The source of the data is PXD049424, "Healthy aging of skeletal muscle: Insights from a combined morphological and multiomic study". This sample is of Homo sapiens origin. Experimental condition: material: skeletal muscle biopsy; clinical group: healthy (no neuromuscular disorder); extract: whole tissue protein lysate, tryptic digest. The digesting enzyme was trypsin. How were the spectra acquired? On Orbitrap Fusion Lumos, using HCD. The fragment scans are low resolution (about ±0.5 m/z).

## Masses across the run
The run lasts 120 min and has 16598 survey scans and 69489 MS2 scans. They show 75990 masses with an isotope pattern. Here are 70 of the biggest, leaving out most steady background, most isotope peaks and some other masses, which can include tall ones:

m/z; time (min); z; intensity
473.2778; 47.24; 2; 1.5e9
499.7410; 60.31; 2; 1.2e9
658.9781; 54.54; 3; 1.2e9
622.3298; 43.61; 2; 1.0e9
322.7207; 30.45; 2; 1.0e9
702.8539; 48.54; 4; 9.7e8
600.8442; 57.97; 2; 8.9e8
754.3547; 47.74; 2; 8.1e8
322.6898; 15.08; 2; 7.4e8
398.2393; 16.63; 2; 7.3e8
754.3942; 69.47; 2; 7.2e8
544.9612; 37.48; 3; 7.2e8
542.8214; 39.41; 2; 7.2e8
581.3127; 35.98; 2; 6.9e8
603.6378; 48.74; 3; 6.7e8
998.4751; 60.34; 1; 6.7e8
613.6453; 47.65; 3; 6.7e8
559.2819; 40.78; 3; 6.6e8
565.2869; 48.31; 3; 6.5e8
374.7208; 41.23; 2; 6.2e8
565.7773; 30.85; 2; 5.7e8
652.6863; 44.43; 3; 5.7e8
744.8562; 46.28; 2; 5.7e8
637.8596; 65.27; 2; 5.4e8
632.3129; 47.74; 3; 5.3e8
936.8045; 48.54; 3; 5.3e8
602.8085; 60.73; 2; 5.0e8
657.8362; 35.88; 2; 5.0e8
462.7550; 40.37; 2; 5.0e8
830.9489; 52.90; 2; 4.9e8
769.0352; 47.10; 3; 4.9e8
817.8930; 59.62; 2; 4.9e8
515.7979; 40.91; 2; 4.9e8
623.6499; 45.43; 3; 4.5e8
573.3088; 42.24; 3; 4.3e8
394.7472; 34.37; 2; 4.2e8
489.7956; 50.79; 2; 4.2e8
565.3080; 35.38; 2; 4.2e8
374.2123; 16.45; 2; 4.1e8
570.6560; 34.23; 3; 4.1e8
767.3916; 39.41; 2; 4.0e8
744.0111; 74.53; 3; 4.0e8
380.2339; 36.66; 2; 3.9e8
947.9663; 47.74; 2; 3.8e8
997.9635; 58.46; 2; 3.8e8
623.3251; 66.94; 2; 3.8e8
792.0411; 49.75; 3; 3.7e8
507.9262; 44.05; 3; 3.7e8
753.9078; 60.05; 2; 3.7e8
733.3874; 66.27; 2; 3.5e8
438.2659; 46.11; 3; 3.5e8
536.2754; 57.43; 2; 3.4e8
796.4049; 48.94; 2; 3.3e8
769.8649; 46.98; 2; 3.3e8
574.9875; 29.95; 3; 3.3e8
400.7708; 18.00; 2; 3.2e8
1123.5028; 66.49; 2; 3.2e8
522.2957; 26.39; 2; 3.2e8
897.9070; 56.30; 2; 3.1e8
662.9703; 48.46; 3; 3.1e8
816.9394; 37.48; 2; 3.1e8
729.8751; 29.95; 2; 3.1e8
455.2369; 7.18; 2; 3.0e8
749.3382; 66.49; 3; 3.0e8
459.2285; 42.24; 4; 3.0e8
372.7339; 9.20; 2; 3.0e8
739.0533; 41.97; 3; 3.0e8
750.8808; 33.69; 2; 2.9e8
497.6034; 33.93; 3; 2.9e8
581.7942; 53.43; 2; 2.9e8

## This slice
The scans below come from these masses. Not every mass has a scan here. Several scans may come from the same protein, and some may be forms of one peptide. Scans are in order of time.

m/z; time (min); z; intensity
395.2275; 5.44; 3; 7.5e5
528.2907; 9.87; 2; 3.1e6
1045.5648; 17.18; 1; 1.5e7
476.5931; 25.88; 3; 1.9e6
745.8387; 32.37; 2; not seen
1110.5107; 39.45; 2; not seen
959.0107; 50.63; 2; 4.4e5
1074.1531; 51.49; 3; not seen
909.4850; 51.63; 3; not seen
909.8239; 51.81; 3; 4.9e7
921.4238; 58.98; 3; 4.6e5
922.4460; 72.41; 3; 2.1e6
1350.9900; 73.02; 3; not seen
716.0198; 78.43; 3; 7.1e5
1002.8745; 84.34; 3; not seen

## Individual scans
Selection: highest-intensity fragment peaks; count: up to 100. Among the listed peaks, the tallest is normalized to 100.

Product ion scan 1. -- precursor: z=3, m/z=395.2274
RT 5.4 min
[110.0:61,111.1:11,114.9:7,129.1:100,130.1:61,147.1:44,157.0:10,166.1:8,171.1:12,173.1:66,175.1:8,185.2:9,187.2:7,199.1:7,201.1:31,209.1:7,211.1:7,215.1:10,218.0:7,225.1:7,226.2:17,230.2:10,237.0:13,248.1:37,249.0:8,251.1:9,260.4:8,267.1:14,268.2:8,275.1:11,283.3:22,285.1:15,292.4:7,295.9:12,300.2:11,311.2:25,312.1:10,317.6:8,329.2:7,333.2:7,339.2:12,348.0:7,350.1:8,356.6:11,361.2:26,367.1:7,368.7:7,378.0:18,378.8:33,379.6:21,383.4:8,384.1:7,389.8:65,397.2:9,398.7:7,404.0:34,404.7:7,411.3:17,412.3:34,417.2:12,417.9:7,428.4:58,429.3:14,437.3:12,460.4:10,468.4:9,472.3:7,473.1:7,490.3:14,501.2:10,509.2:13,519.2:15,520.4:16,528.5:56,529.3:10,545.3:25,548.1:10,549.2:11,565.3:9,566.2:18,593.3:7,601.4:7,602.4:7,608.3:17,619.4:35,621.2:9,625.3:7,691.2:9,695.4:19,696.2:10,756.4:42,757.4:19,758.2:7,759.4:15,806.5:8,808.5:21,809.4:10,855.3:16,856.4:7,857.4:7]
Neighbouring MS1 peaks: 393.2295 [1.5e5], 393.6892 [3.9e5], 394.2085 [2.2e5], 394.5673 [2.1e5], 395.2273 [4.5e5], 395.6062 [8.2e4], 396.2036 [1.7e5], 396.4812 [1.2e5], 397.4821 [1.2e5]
Candidate sequences:
#1 KSIVHEEITK (near certain)
From: Titin (TTN, Q8WZ42)
Fragment annotation: H immonium = 110.0, y1-H2O = 129.1, y1 = 147.1, b2-NH3 = 199.1, y2 = 248.1, b5(2+) = 283.3, b3-H2O = 311.2, b3 = 329.2, y3 = 361.2, y6(2+) = 378.8, b7(2+) = 412.3, y7(2+) or b4 = 428.4, y4-H2O = 472.3, y4 = 490.3, y9(2+) = 528.5, b5 = 565.3, y5 = 619.4, y6 = 756.4, y6 iso1 = 757.4, y7 = 855.3, y7 iso1 = 856.4

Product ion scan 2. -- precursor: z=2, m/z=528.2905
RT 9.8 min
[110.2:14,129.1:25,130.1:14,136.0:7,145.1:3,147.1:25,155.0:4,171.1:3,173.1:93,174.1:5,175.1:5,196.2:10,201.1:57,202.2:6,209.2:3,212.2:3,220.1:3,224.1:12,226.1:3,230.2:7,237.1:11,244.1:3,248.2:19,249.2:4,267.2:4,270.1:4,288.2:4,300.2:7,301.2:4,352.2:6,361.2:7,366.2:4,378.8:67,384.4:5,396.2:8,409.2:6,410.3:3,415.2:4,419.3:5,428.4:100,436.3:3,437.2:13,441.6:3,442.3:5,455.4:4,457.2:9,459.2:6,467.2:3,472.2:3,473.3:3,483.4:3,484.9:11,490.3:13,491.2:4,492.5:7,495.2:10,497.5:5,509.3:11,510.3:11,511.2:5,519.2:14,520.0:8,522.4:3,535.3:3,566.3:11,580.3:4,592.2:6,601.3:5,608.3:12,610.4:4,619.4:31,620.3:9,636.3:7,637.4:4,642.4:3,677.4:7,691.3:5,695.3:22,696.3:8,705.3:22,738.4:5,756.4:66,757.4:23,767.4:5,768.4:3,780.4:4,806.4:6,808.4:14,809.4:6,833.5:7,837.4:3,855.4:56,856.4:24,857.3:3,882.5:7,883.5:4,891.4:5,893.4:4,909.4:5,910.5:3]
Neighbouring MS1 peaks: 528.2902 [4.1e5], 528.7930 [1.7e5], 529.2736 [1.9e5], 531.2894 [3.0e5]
Against scan 1, this peptide measures about 128.09 Da lighter. Recurring here: scan 1's y1, y2, y3, y4, y5, y6, y6(2+) and y7. Moved by the same mass: that scan's b3 to 201.1 (b2 here), b5 to 437.2 (b4 here).
Candidate sequences:
#1 SIVHEEITK (near certain)
From: Titin (TTN, Q8WZ42)
Fragment annotation: H immonium = 110.2, y1-H2O = 129.1, y1 = 147.1, a2 = 173.1, b2 = 201.1, y2-H2O = 230.2, y2 = 248.2, b3 = 300.2, y3 = 361.2, y6(2+) = 378.8, y7(2+) = 428.4, b4 = 437.2, y4-NH3 = 473.3, y8(2+) = 484.9, y4 = 490.3, y4 iso1 = 491.2, precursor-H2O(2+) = 519.2, b5 = 566.3, y5-H2O = 601.3, y5 = 619.4, y5 iso1 = 620.3, b6-H2O = 677.4, b6 = 695.3, b6 iso1 = 696.3, y6-H2O = 738.4, y6 = 756.4, y6 iso1 = 757.4, b7 = 808.4, b7 iso1 = 809.4, y7 = 855.4, y7 iso1 = 856.4, b8-H2O = 891.4, b8 = 909.4, b8 iso1 = 910.5

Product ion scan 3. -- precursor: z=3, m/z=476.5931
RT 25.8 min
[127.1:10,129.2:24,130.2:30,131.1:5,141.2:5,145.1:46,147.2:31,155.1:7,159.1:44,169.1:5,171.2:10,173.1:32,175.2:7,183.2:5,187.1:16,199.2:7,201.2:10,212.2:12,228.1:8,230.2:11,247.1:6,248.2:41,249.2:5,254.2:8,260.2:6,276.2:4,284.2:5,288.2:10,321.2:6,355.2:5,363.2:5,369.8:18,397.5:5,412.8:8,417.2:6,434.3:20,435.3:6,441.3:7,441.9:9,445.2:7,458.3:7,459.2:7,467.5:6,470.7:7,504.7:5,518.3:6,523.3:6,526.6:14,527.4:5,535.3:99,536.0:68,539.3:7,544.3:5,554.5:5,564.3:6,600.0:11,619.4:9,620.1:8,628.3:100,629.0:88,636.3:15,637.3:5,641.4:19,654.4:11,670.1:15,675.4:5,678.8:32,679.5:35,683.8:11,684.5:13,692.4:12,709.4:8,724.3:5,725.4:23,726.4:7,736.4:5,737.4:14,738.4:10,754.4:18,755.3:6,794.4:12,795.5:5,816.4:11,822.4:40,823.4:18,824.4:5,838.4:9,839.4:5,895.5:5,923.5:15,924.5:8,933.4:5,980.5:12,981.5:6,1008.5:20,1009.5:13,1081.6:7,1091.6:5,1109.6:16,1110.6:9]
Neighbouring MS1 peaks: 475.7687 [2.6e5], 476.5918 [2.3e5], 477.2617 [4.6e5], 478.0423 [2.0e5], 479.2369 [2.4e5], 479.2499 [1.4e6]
Candidate sequences:
#1 ATGEPRPTAIWTK (near certain)
From: Titin (TTN, Q8WZ42)
Fragment annotation: y1-H2O = 129.2, a2 = 145.1, y1 = 147.2, b2-H2O = 155.1, W immonium = 159.1, b2 = 173.1, b3-H2O = 212.2, b3 = 230.2, y2 = 248.2, b7(2+) = 355.2, y3 = 434.3, y3 iso1 = 435.3, b9(2+) = 441.3, y9(2+) = 535.3, y10(2+) = 600.0, y11(2+) = 628.3, b12(2+) = 641.4, y12-H2O(2+) = 670.1, y12(2+) = 678.8, b7 = 709.4, y7 = 816.4

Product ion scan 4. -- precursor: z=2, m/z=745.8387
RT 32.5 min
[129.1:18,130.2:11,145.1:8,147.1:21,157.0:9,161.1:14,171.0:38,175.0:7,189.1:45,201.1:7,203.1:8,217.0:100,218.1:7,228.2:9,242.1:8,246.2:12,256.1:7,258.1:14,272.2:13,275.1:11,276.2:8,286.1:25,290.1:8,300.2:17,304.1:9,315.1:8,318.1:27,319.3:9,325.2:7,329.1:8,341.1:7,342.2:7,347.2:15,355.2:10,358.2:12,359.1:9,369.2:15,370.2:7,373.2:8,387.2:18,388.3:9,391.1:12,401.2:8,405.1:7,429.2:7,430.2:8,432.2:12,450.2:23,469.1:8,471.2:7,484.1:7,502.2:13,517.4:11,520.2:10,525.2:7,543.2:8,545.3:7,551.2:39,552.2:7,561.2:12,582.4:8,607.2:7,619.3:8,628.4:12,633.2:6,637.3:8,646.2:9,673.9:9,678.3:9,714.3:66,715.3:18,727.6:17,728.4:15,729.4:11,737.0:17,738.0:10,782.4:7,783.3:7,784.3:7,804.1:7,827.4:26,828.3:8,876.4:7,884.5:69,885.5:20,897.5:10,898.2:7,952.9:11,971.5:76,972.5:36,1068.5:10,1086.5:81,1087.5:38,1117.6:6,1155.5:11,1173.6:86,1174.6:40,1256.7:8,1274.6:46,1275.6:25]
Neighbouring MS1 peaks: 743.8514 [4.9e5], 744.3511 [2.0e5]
Candidate sequences:
#1 TDTSDSGLYTCTVK (near certain)
From: Titin (TTN, Q8WZ42)
Fragment annotation: y1-H2O = 129.1, y1 = 147.1, a2 = 189.1, b2 = 217.0, y2-H2O = 228.2, y2 = 246.2, a3 = 290.1, b3-H2O = 300.2, b3 = 318.1, y3-H2O = 329.1, y3 = 347.2, b4-H2O = 387.2, b4 = 405.1, y4-H2O = 432.2, y4 = 450.2, b5-H2O = 502.2, b5 = 520.2, y5 = 551.2, y5 iso1 = 552.2, b6 = 607.2, b7-H2O = 646.2, y6 = 714.3, y6 iso1 = 715.3, precursor-H2O(2+) = 737.0, y7 = 827.4, y7 iso1 = 828.3, y8 = 884.5, y8 iso1 = 885.5, y9 = 971.5, y9 iso1 = 972.5, y10-H2O = 1068.5, y10 = 1086.5, y10 iso1 = 1087.5, y11-H2O = 1155.5, y11 = 1173.6, y11 iso1 = 1174.6, y12-H2O = 1256.7, y12 = 1274.6, y12 iso1 = 1275.6

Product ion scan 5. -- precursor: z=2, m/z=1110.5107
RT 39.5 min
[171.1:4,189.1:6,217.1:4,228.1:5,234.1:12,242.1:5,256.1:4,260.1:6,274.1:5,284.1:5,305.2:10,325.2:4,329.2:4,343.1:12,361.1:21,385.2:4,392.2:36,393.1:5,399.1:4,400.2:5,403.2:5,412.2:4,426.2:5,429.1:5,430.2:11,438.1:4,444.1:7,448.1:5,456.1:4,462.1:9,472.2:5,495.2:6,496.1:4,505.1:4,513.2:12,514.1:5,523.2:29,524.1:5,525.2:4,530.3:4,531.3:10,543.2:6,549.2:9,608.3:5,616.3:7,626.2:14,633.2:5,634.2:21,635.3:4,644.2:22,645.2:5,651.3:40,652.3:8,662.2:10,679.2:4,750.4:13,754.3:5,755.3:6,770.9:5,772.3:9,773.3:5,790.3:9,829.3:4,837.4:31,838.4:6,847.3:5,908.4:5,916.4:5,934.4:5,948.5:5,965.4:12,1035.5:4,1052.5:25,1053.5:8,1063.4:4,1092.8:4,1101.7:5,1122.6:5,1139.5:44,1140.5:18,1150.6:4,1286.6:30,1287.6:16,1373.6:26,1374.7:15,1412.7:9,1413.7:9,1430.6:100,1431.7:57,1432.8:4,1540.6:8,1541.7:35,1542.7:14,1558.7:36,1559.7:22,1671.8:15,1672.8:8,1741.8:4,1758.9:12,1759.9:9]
Candidate sequences:
#1 TSGDTSLQGSFSSQSVQMSASK (near certain)
From: Titin (TTN, Q8WZ42)
Fragment annotation: b2-H2O = 171.1, b2 = 189.1, y2-NH3 = 217.1, b3-H2O = 228.1, y2 = 234.1, y3 = 305.2, b4-H2O = 343.1, b4 = 361.1, y4 = 392.2, y4 iso1 = 393.1, b5-H2O = 444.1, b5 = 462.1, y5-H2O = 505.1, y5 = 523.2, y5 iso1 = 524.1, b6-H2O = 531.3, b6 = 549.2, y6-H2O = 633.2, a7 or y6-NH3 = 634.2, b7-H2O = 644.2, b7-H2O iso1 = 645.2, y6 = 651.3, y6 iso1 = 652.3, b7 = 662.2, y7 = 750.4, b8-H2O = 772.3, b8 = 790.3, y8 = 837.4, y8 iso1 = 838.4, b9 = 847.3, b10-H2O = 916.4, b10 = 934.4, y9-NH3 = 948.5, y9 = 965.4, y10-NH3 = 1035.5, y10 = 1052.5, y10 iso1 = 1053.5, b11-H2O = 1063.4, y11-NH3 = 1122.6, y11 = 1139.5, y11 iso1 = 1140.5, b12-H2O = 1150.6, y12 = 1286.6, y12 iso1 = 1287.6, y13 = 1373.6, y13 iso1 = 1374.7, y14-H2O = 1412.7, y14-H2O iso1 = 1413.7, y14 = 1430.6, y14 iso1 = 1431.7, y15-H2O = 1540.6, y15-NH3 or a16 = 1541.7, y15 = 1558.7, y15 iso1 = 1559.7, y16 = 1671.8, y16 iso1 = 1672.8, y17-NH3 = 1741.8, y17 = 1758.9, y17 iso1 = 1759.9

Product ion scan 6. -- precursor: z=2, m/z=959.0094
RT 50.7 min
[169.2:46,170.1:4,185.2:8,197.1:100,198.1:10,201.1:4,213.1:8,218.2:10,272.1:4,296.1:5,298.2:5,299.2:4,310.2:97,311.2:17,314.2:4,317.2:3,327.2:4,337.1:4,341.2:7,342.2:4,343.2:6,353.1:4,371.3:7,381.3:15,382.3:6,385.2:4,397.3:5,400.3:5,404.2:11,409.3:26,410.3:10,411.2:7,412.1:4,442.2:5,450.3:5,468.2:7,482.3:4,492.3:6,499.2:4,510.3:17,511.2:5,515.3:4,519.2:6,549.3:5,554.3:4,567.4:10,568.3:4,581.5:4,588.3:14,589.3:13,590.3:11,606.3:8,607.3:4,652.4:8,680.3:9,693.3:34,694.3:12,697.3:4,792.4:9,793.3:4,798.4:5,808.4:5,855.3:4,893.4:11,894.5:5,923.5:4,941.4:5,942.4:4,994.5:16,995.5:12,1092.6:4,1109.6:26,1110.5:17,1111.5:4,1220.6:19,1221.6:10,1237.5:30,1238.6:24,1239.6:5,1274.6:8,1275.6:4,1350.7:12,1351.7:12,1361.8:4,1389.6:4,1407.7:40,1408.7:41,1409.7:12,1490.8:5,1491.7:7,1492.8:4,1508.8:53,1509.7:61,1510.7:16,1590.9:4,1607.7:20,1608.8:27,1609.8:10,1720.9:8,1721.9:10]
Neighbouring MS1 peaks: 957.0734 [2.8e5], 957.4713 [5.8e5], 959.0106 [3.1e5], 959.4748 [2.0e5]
Candidate sequences:
#1 PVIVTGLQDTTVSSDSVAK (near certain)
From: Titin (TTN, Q8WZ42)
Fragment annotation: a2 = 169.2, b2 = 197.1, y2-NH3 = 201.1, y2 = 218.2, b3 = 310.2, y3 = 317.2, a4 = 381.3, y4 = 404.2, b4 = 409.3, b4 iso1 = 410.3, a5 = 482.3, b5-H2O = 492.3, b5 = 510.3, b5 iso1 = 511.2, y5 = 519.2, b6-H2O = 549.3, b6 = 567.4, b6 iso1 = 568.3, y6-H2O = 588.3, y6 = 606.3, y6 iso1 = 607.3, a7 = 652.4, b7 = 680.3, y7 = 693.3, y7 iso1 = 694.3, y8 = 792.4, y8 iso1 = 793.3, b8 = 808.4, y9 = 893.4, y9 iso1 = 894.5, b9 = 923.5, y10 = 994.5, y10 iso1 = 995.5, y11-NH3 = 1092.6, y11 = 1109.6, y11 iso1 = 1110.5, y12-NH3 = 1220.6, y12-NH3 iso1 = 1221.6, y12 = 1237.5, y12 iso1 = 1238.6, y13 = 1350.7, y13 iso1 = 1351.7, y14-H2O = 1389.6, y14 = 1407.7, y14 iso1 = 1408.7, y15-H2O = 1490.8, y15-NH3 = 1491.7, y15-NH3 iso1 = 1492.8, y15 = 1508.8, y15 iso1 = 1509.7, y16 = 1607.7, y17 = 1720.9, y17 iso1 = 1721.9

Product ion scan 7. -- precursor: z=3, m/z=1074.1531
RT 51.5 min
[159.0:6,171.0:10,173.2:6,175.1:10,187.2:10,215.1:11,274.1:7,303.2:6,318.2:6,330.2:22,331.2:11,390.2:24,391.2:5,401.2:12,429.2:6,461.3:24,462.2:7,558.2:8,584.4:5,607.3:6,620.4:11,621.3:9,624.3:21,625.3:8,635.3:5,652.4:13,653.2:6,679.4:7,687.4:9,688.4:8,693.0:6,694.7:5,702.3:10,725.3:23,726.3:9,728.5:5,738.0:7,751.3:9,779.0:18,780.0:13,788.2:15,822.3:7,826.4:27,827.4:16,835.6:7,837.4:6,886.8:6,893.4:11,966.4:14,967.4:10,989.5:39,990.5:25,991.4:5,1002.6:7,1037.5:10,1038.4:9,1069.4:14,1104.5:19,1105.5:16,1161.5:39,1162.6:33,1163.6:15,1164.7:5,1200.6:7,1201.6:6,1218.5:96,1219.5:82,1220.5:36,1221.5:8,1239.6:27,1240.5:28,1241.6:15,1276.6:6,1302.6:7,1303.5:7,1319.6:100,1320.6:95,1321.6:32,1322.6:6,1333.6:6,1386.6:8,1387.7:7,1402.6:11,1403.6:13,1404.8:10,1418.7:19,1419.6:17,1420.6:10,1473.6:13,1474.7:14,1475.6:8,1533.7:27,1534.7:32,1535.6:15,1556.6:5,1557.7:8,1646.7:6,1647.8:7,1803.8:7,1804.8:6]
Candidate sequences:
#1 AVCTNYKGEASDYATLDVTGGDYTTYASQR (near certain)
From: Titin (TTN, Q8WZ42)
Fragment annotation: b2 = 171.0, y1 = 175.1, b3 = 274.1, y2 = 303.2, y3 = 390.2, y3 iso1 = 391.2, y4 = 461.3, y4 iso1 = 462.2, y5-NH3 = 607.3, b12(2+) = 620.4, y5 = 624.3, y5 iso1 = 625.3, b6-NH3 = 635.3, b6 = 652.4, b6 iso1 = 653.2, y6 = 725.3, y6 iso1 = 726.3, b15-H2O(2+) = 779.0, b15(2+) = 788.2, y7 = 826.4, y7 iso1 = 827.4, b8 = 837.4, b9 = 966.4, b9 iso1 = 967.4, y8 = 989.5, y8 iso1 = 990.5, b10 = 1037.5, y9 = 1104.5, y9 iso1 = 1105.5, y10 = 1161.5, y10 iso1 = 1162.6, y11-H2O = 1200.6, y11 = 1218.5, y11 iso1 = 1219.5, b12 = 1239.6, y12-NH3 = 1302.6, y12-NH3 iso1 = 1303.5, y12 = 1319.6, y12 iso1 = 1320.6, b13 = 1402.6, y13 = 1418.7, y13 iso1 = 1419.6, b14 = 1473.6, y14 = 1533.7, b15-H2O = 1556.6, b15-NH3 = 1557.7, y15 = 1646.7, y15 iso1 = 1647.8

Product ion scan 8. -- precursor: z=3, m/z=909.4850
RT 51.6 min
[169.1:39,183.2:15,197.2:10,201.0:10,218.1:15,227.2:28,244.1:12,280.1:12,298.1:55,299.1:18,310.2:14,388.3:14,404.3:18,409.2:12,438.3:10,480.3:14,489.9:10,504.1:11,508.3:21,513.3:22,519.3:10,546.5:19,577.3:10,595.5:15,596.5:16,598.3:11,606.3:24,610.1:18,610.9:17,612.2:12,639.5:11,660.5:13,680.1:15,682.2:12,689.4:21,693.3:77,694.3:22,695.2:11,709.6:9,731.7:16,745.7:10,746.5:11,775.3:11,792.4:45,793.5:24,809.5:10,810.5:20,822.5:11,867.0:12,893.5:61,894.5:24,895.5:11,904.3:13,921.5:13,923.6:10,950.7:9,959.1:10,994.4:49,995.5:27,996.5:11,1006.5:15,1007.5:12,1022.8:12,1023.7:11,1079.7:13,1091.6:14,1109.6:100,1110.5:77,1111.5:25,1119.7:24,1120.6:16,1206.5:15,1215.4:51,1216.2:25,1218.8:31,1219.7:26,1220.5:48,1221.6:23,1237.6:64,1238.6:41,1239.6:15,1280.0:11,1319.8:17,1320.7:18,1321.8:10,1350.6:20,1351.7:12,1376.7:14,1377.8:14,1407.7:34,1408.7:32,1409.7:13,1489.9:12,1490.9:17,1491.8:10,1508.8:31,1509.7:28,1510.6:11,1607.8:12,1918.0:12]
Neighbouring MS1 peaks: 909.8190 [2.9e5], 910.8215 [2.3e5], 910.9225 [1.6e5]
Against scan 6, the neutral mass is about 809.43 Da heavier. Shared peaks include that scan's y9, y10, y11, y12, y13, y14, y15 and y16. Moved by the same mass: scan 6's b2 to 1006.5 (b10 here), b3 to 1119.7 (b11 here), b4 to 1218.8 (b12 here), b5 to 1319.8 (b13 here), b6 to 1376.7 (b14 here).
Candidate sequences:
#1 APEPISSKPVIVTGLQDTTVSSDSVAK (near certain)
From: Titin (TTN, Q8WZ42)
Fragment annotation: b2 = 169.1, y2 = 218.1, b3-H2O = 280.1, b3 = 298.1, y4 = 404.3, b10(2+) = 504.1, b5 = 508.3, y5 = 519.3, b6-H2O = 577.3, y6 = 606.3, b12(2+) = 610.1, b13(2+) = 660.5, b14-H2O(2+) = 680.1, b7 = 682.2, y7 = 693.3, y7 iso1 = 694.3, b15(2+) = 745.7, y8-NH3 = 775.3, y8 = 792.4, y8 iso1 = 793.5, b16(2+) = 809.5, b8 or y24(3+) = 810.5, b17(2+) = 867.0, y9 = 893.5, y9 iso1 = 894.5, y19(2+) or b19-H2O(2+) = 959.1, y10 = 994.4, y10 iso1 = 995.5, b10 = 1006.5, b10 iso1 = 1007.5, y11 = 1109.6, y11 iso1 = 1110.5, b11 = 1119.7, b11 iso1 = 1120.6, y24(2+) = 1215.4, b12 = 1218.8, b12 iso1 = 1219.7, y12-NH3 = 1220.5, y12-NH3 iso1 = 1221.6, y12 = 1237.6, y12 iso1 = 1238.6, b13 = 1319.8, b13 iso1 = 1320.7, y13 = 1350.6, y13 iso1 = 1351.7, b14 = 1376.7, b14 iso1 = 1377.8, y14 = 1407.7, y14 iso1 = 1408.7, b15 = 1489.9, y15 = 1508.8, y15 iso1 = 1509.7, y16 = 1607.8

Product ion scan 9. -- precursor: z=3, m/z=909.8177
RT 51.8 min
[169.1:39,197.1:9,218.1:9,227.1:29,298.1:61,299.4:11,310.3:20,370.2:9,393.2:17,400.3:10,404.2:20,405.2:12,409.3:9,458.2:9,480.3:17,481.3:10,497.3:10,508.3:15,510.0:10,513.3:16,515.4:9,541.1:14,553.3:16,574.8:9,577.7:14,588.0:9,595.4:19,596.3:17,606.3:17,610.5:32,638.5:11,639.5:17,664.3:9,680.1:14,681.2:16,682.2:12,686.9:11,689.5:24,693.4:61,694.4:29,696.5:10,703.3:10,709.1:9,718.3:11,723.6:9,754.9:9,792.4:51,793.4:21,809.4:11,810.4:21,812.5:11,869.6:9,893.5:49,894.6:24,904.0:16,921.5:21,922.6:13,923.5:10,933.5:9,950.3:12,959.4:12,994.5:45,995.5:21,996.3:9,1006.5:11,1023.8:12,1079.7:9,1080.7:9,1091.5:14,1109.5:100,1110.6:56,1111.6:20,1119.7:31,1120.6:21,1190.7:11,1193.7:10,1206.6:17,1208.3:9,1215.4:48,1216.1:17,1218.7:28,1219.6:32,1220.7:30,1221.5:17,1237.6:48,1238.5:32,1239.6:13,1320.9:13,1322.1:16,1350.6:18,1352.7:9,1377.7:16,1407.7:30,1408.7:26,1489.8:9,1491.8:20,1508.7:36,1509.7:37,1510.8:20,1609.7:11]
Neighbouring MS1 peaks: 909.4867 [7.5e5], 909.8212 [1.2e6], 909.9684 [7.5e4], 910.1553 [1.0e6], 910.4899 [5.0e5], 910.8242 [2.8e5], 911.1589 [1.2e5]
Candidate sequences:
#1 APEPISSKPVIVTGLQDTTVSSDSVAK picked at isotope +1 (toss-up)
From: Titin (TTN, Q8WZ42), if the peptide is right
Fragment annotation: b2 = 169.1, y2 = 218.1, b3 = 298.1, y4 = 404.2, a5 = 480.3, b5 = 508.3, b6 = 595.4, y6 = 606.3, b7-H2O = 664.3, y7 = 693.4, y7 iso1 = 694.4, y15(2+) = 754.9, y8 = 792.4, b16(2+) = 809.4, b8 = 810.4, y9 = 893.5, y9 iso1 = 894.6, y10 = 994.5, y10 iso1 = 995.5, b10 = 1006.5, y11-H2O = 1091.5, y11 = 1109.5, y11 iso1 = 1110.6, b11 = 1119.7, b11 iso1 = 1120.6, a12 = 1190.7, y24(2+) = 1215.4, b12 = 1218.7, y12 = 1237.6, y12 iso1 = 1238.5, y13 = 1350.6, y14 = 1407.7, y14 iso1 = 1408.7, b15 = 1489.8, y15 = 1508.7, y15 iso1 = 1509.7

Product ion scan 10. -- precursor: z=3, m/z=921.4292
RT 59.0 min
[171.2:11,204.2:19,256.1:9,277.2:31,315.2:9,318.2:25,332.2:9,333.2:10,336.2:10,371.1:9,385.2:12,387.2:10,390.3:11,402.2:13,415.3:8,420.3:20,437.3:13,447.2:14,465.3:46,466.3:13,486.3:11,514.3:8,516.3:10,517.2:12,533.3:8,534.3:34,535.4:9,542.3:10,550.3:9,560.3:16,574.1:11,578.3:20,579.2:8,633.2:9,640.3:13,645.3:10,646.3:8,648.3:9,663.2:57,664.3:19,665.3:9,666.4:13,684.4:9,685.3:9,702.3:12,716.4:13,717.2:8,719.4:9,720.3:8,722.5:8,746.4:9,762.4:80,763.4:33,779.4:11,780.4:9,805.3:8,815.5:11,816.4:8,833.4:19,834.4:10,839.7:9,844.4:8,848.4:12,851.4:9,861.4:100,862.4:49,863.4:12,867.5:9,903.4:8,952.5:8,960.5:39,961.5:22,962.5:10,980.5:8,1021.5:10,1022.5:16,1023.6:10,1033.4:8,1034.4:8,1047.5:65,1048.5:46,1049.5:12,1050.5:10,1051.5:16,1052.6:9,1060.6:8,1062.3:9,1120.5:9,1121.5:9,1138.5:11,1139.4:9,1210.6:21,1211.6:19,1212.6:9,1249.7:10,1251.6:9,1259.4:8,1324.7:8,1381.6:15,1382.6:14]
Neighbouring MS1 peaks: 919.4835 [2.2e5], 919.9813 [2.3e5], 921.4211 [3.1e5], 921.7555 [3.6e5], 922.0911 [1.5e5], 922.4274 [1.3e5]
Candidate sequences:
#1 STFEISSVQASDEGNYSVVVENSEGK (near certain)
From: Titin (TTN, Q8WZ42)
Fragment annotation: b2-H2O = 171.2, y2 = 204.2, y3-H2O = 315.2, b3-H2O = 318.2, y6(2+) = 332.2, y3 = 333.2, b3 = 336.2, y4-H2O = 402.2, y4 = 420.3, a4 = 437.3, b4-H2O = 447.2, b4 = 465.3, b4 iso1 = 466.3, y5-H2O = 516.3, y5-NH3 = 517.2, y5 = 534.3, y5 iso1 = 535.4, a5 = 550.3, b5-H2O = 560.3, b5 = 578.3, b5 iso1 = 579.2, y6-H2O = 645.3, y6 = 663.2, y6 iso1 = 664.3, y7 = 762.4, y7 iso1 = 763.4, y15-NH3(2+) = 805.3, b8-H2O = 833.4, b8-H2O iso1 = 834.4, y8-NH3 = 844.4, b8 = 851.4, y8 = 861.4, y8 iso1 = 862.4, y9 = 960.5, a10 = 1022.5, b10-NH3 = 1033.4, y10 = 1047.5, y10 iso1 = 1048.5, b11-NH3 = 1120.5, y11 = 1210.6, y11 iso1 = 1211.6, y12 = 1324.7, y13 or b13 = 1381.6

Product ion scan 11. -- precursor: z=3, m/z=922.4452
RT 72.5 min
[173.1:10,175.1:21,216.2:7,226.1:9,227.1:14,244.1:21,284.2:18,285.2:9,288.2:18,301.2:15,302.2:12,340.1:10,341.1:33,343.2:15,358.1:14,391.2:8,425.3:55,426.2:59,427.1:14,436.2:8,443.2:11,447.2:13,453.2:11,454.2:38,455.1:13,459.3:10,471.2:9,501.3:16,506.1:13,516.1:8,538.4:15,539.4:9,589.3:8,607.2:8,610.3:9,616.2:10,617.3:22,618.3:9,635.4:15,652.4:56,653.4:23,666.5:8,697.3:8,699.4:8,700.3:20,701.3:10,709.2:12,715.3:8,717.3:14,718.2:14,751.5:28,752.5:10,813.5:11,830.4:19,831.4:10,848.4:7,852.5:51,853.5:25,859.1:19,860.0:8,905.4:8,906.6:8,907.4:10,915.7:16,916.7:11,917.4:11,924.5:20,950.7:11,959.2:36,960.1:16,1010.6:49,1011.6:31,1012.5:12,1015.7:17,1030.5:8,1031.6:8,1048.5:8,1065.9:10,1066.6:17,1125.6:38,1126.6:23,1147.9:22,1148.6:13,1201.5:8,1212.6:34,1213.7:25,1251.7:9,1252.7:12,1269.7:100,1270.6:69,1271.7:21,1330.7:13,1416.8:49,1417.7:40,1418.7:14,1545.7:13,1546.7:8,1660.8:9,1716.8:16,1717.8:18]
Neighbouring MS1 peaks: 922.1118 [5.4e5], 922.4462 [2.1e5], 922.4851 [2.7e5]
Candidate sequences:
#1 QDGGLYTLSLGNEFGSDSATVN[Deamidated]IHIR (likely)
#2 QDGGLYTLSLGNEFGSDSATVNIHIR picked at isotope +1 (long shot)
#3 QDGGLYTLSLGN[Deamidated]EFGSDSATVNIHIR (long shot)
From: Titin (TTN, Q8WZ42)
Fragment annotation under the best match: y1 = 175.1, a2 = 216.2, b2-H2O = 226.1, b2-NH3 = 227.1, b2 = 244.1, y2 = 288.2, b3 = 301.2, b4-H2O = 340.1, b4-NH3 = 341.1, b4 = 358.1, y3 = 425.3, a5 = 443.2, b5-H2O = 453.2, b5-NH3 = 454.2, b5-NH3 iso1 = 455.1, b5 = 471.2, y4 = 538.4, b6-H2O = 616.2, b6-NH3 = 617.3, b6-NH3 iso1 = 618.3, y5-H2O = 635.4, y5 = 653.4, b7-H2O = 717.3, y6 = 752.5, b8-H2O = 830.4, b8 = 848.4, y7 = 853.5, b9-H2O = 917.4, y8 = 924.5, y18(2+) = 959.2, y9 = 1011.6, y9 iso1 = 1012.5, b10-H2O = 1030.5, b10-NH3 = 1031.6, b10 = 1048.5, y20(2+) = 1066.6, y10 = 1126.6, b12-H2O = 1201.5, y11 = 1213.7, y24-H2O(2+) or y12-H2O = 1252.7, y12 = 1270.6, y12 iso1 = 1271.7, y15 = 1660.8

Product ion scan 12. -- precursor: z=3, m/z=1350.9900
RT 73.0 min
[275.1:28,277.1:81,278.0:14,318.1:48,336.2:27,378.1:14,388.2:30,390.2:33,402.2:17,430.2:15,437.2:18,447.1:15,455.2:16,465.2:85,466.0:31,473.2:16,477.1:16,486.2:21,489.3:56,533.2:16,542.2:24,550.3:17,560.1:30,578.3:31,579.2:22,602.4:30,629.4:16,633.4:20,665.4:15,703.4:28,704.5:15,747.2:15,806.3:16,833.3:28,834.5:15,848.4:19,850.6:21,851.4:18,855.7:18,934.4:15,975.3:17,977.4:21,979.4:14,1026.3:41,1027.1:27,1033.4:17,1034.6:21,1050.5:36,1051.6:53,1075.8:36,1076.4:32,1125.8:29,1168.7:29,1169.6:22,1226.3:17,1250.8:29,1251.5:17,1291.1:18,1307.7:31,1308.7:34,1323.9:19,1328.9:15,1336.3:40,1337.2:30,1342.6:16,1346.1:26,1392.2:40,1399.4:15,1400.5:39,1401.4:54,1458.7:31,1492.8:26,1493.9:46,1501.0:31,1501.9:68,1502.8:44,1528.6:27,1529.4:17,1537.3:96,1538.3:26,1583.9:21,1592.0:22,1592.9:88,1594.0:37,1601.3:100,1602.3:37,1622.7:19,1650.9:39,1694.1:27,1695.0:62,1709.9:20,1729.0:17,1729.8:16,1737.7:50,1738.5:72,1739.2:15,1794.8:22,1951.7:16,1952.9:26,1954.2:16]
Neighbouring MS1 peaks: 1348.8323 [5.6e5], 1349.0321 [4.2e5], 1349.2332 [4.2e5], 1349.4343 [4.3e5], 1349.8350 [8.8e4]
Compared with scan 10, this peptide measures about 1288.68 Da heavier. The peaks in common include scan 10's b3, b4 and b5. Moved by the same mass: scan 10's y2 to 1492.8 (y13 here), y6 to 1951.7 (y17 here).
Candidate sequences:
#1 STFEISSVQASDEGNYSVVVENSEGKQEAEFTLTIQK (very likely)
From: Titin (TTN, Q8WZ42)
Fragment annotation: y2 = 275.1, b3-H2O = 318.1, b3 = 336.2, y3 = 388.2, a4 = 437.2, b4-H2O = 447.1, b4 = 465.2, b4 iso1 = 466.0, y4 = 489.3, b5 = 578.3, y5 = 602.4, b6 = 665.4, y6 = 703.4, y6 iso1 = 704.5, y7 = 850.6, y8 or b9 = 979.4, y18(2+) = 1026.3, b10-NH3 or y9-NH3 = 1033.4, y9 or b10 = 1050.5, y19(2+) = 1075.8, y21(2+) = 1168.7, y11 = 1307.7, b25(2+) = 1308.7, y25(2+) = 1400.5, y13 = 1492.8, y27(2+) or b28(2+) = 1501.0, y31(2+) = 1694.1, y32(2+) = 1737.7, y17 = 1951.7, b36(2+) = 1952.9

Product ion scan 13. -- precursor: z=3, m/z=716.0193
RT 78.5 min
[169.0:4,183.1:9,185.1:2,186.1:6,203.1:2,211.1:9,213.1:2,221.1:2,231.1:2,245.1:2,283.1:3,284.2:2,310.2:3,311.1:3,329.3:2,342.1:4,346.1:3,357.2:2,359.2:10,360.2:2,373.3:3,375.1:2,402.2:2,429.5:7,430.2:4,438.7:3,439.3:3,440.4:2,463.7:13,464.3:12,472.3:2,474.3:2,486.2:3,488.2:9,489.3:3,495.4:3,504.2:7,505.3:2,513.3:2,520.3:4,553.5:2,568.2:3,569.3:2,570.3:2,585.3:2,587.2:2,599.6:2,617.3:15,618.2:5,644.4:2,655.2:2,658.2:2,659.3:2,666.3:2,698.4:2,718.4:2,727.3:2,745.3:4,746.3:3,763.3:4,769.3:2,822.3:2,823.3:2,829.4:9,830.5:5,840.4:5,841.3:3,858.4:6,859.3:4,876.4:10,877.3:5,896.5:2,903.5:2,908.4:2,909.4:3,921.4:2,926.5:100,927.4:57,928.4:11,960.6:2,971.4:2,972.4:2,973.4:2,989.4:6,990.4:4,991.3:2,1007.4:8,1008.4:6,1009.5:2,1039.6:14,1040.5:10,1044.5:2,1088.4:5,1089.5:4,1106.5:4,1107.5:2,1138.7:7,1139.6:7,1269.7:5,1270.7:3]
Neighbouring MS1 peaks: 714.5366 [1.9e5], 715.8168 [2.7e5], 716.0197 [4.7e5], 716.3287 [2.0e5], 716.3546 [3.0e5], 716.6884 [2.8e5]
Candidate sequences:
#1 GQC[Carbamidomethyl]SATASLMVLPLVEEPSR picked at isotope +1 (very likely)
From: Titin (TTN, Q8WZ42)
Fragment annotation: b2 = 186.1, y3-NH3 = 342.1, b3 = 346.1, y3 = 359.2, y3 iso1 = 360.2, y8(2+) = 463.7, b5-H2O = 486.2, y4 = 488.2, y4 iso1 = 489.3, y9(2+) = 520.3, b6-H2O = 587.2, y5 = 617.3, y5 iso1 = 618.2, b7-NH3 = 659.3, y6-H2O = 698.4, b8-H2O = 745.3, b8 = 763.3, y7 = 829.4, y7 iso1 = 830.5, b9-H2O = 858.4, b9 = 876.4, b9 iso1 = 877.3, y8 = 926.5, y8 iso1 = 927.4, b10-H2O = 989.4, b10 = 1007.4, b10 iso1 = 1008.4, y9 = 1039.6, y9 iso1 = 1040.5, b11-H2O = 1088.4, b11 = 1106.5, b11 iso1 = 1107.5, y10 = 1138.7, y11 = 1269.7, y11 iso1 = 1270.7

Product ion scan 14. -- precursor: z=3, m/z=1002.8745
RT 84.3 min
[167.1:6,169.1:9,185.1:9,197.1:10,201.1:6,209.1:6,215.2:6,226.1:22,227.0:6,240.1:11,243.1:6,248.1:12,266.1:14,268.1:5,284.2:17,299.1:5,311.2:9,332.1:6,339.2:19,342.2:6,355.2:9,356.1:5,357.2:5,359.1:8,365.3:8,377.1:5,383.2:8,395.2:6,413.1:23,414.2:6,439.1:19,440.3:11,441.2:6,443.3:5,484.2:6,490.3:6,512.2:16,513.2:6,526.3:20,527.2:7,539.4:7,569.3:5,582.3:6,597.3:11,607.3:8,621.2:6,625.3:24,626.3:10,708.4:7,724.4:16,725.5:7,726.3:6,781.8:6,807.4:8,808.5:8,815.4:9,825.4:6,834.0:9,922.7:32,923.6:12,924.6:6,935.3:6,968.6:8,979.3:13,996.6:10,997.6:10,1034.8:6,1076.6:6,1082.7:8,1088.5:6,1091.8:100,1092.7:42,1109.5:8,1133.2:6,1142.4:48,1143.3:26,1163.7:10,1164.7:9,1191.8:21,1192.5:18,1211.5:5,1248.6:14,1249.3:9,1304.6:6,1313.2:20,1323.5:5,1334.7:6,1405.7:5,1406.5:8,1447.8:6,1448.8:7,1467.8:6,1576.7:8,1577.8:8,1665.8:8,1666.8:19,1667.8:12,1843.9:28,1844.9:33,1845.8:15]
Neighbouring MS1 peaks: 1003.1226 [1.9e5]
Candidate sequences:
#1 VPSVEIVTPQLPAVEIEEGRLEMIETK (near certain)
From: Periaxin (PRX, Q9BXM0)
Fragment annotation: a2 = 169.1, b2 = 197.1, y2 = 248.1, b3-H2O = 266.1, b3 = 284.2, y5(2+) = 311.2, a4 = 355.2, y3-H2O = 359.1, b4-H2O = 365.3, y3 = 377.1, b4 = 383.2, y4 = 490.3, b5 = 512.2, b5 iso1 = 513.2, y13(3+) or b10(2+) = 526.3, a6 = 597.3, b6-H2O = 607.3, y5 = 621.2, b6 = 625.3, b6 iso1 = 626.3, b7 = 724.4, b7 iso1 = 725.5, b8-H2O = 807.4, b8 = 825.4, y16(2+) = 922.7, y17(2+) = 979.3, y9 = 1076.6, y19-H2O(2+) = 1082.7, y19(2+) = 1091.8, y20(2+) = 1142.4, b11 = 1163.7, b11 iso1 = 1164.7, y21(2+) = 1191.8, y22(2+) = 1248.6, y11 = 1334.7, y25(2+) = 1405.7, y12 = 1447.8, y13 = 1576.7, y13 iso1 = 1577.8, y16 = 1843.9, y16 iso1 = 1844.9

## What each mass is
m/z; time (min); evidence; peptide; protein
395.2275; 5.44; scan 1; KSIVHEEITK; TTN
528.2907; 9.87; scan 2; SIVHEEITK; TTN
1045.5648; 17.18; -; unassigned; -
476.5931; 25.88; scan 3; ATGEPRPTAIWTK; TTN
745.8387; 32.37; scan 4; TDTSDSGLYTCTVK; TTN
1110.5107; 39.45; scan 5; TSGDTSLQGSFSSQSVQMSASK; TTN
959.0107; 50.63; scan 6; PVIVTGLQDTTVSSDSVAK; TTN
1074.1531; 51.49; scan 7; AVCTNYKGEASDYATLDVTGGDYTTYASQR; TTN
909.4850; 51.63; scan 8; APEPISSKPVIVTGLQDTTVSSDSVAK; TTN
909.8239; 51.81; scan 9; APEPISSKPVIVTGLQDTTVSSDSVAK picked at isotope +1 (only a guess); TTN, if the peptide is right
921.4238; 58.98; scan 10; STFEISSVQASDEGNYSVVVENSEGK; TTN
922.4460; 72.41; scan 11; QDGGLYTLSLGNEFGSDSATVN[Deamidated]IHIR (modification uncertain); TTN
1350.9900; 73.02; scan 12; STFEISSVQASDEGNYSVVVENSEGKQEAEFTLTIQK; TTN
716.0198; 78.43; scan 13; GQC[Carbamidomethyl]SATASLMVLPLVEEPSR picked at isotope +1; TTN
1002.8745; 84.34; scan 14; VPSVEIVTPQLPAVEIEEGRLEMIETK; PRX

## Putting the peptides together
- Scans 1, 2, 3, 4, 5, 6, 7, 8, 10, 11, 12 and 13: 12 peptides of Titin (TTN, Q8WZ42). These scans cover residues 33373-33402, 33543-33579, 33771-33797, 33802-33814, 33841-33854, 33945-33954, 34140-34159, 34165-34186 and 34323-34348 of its 34350 residues. Scan 9 may belong here too.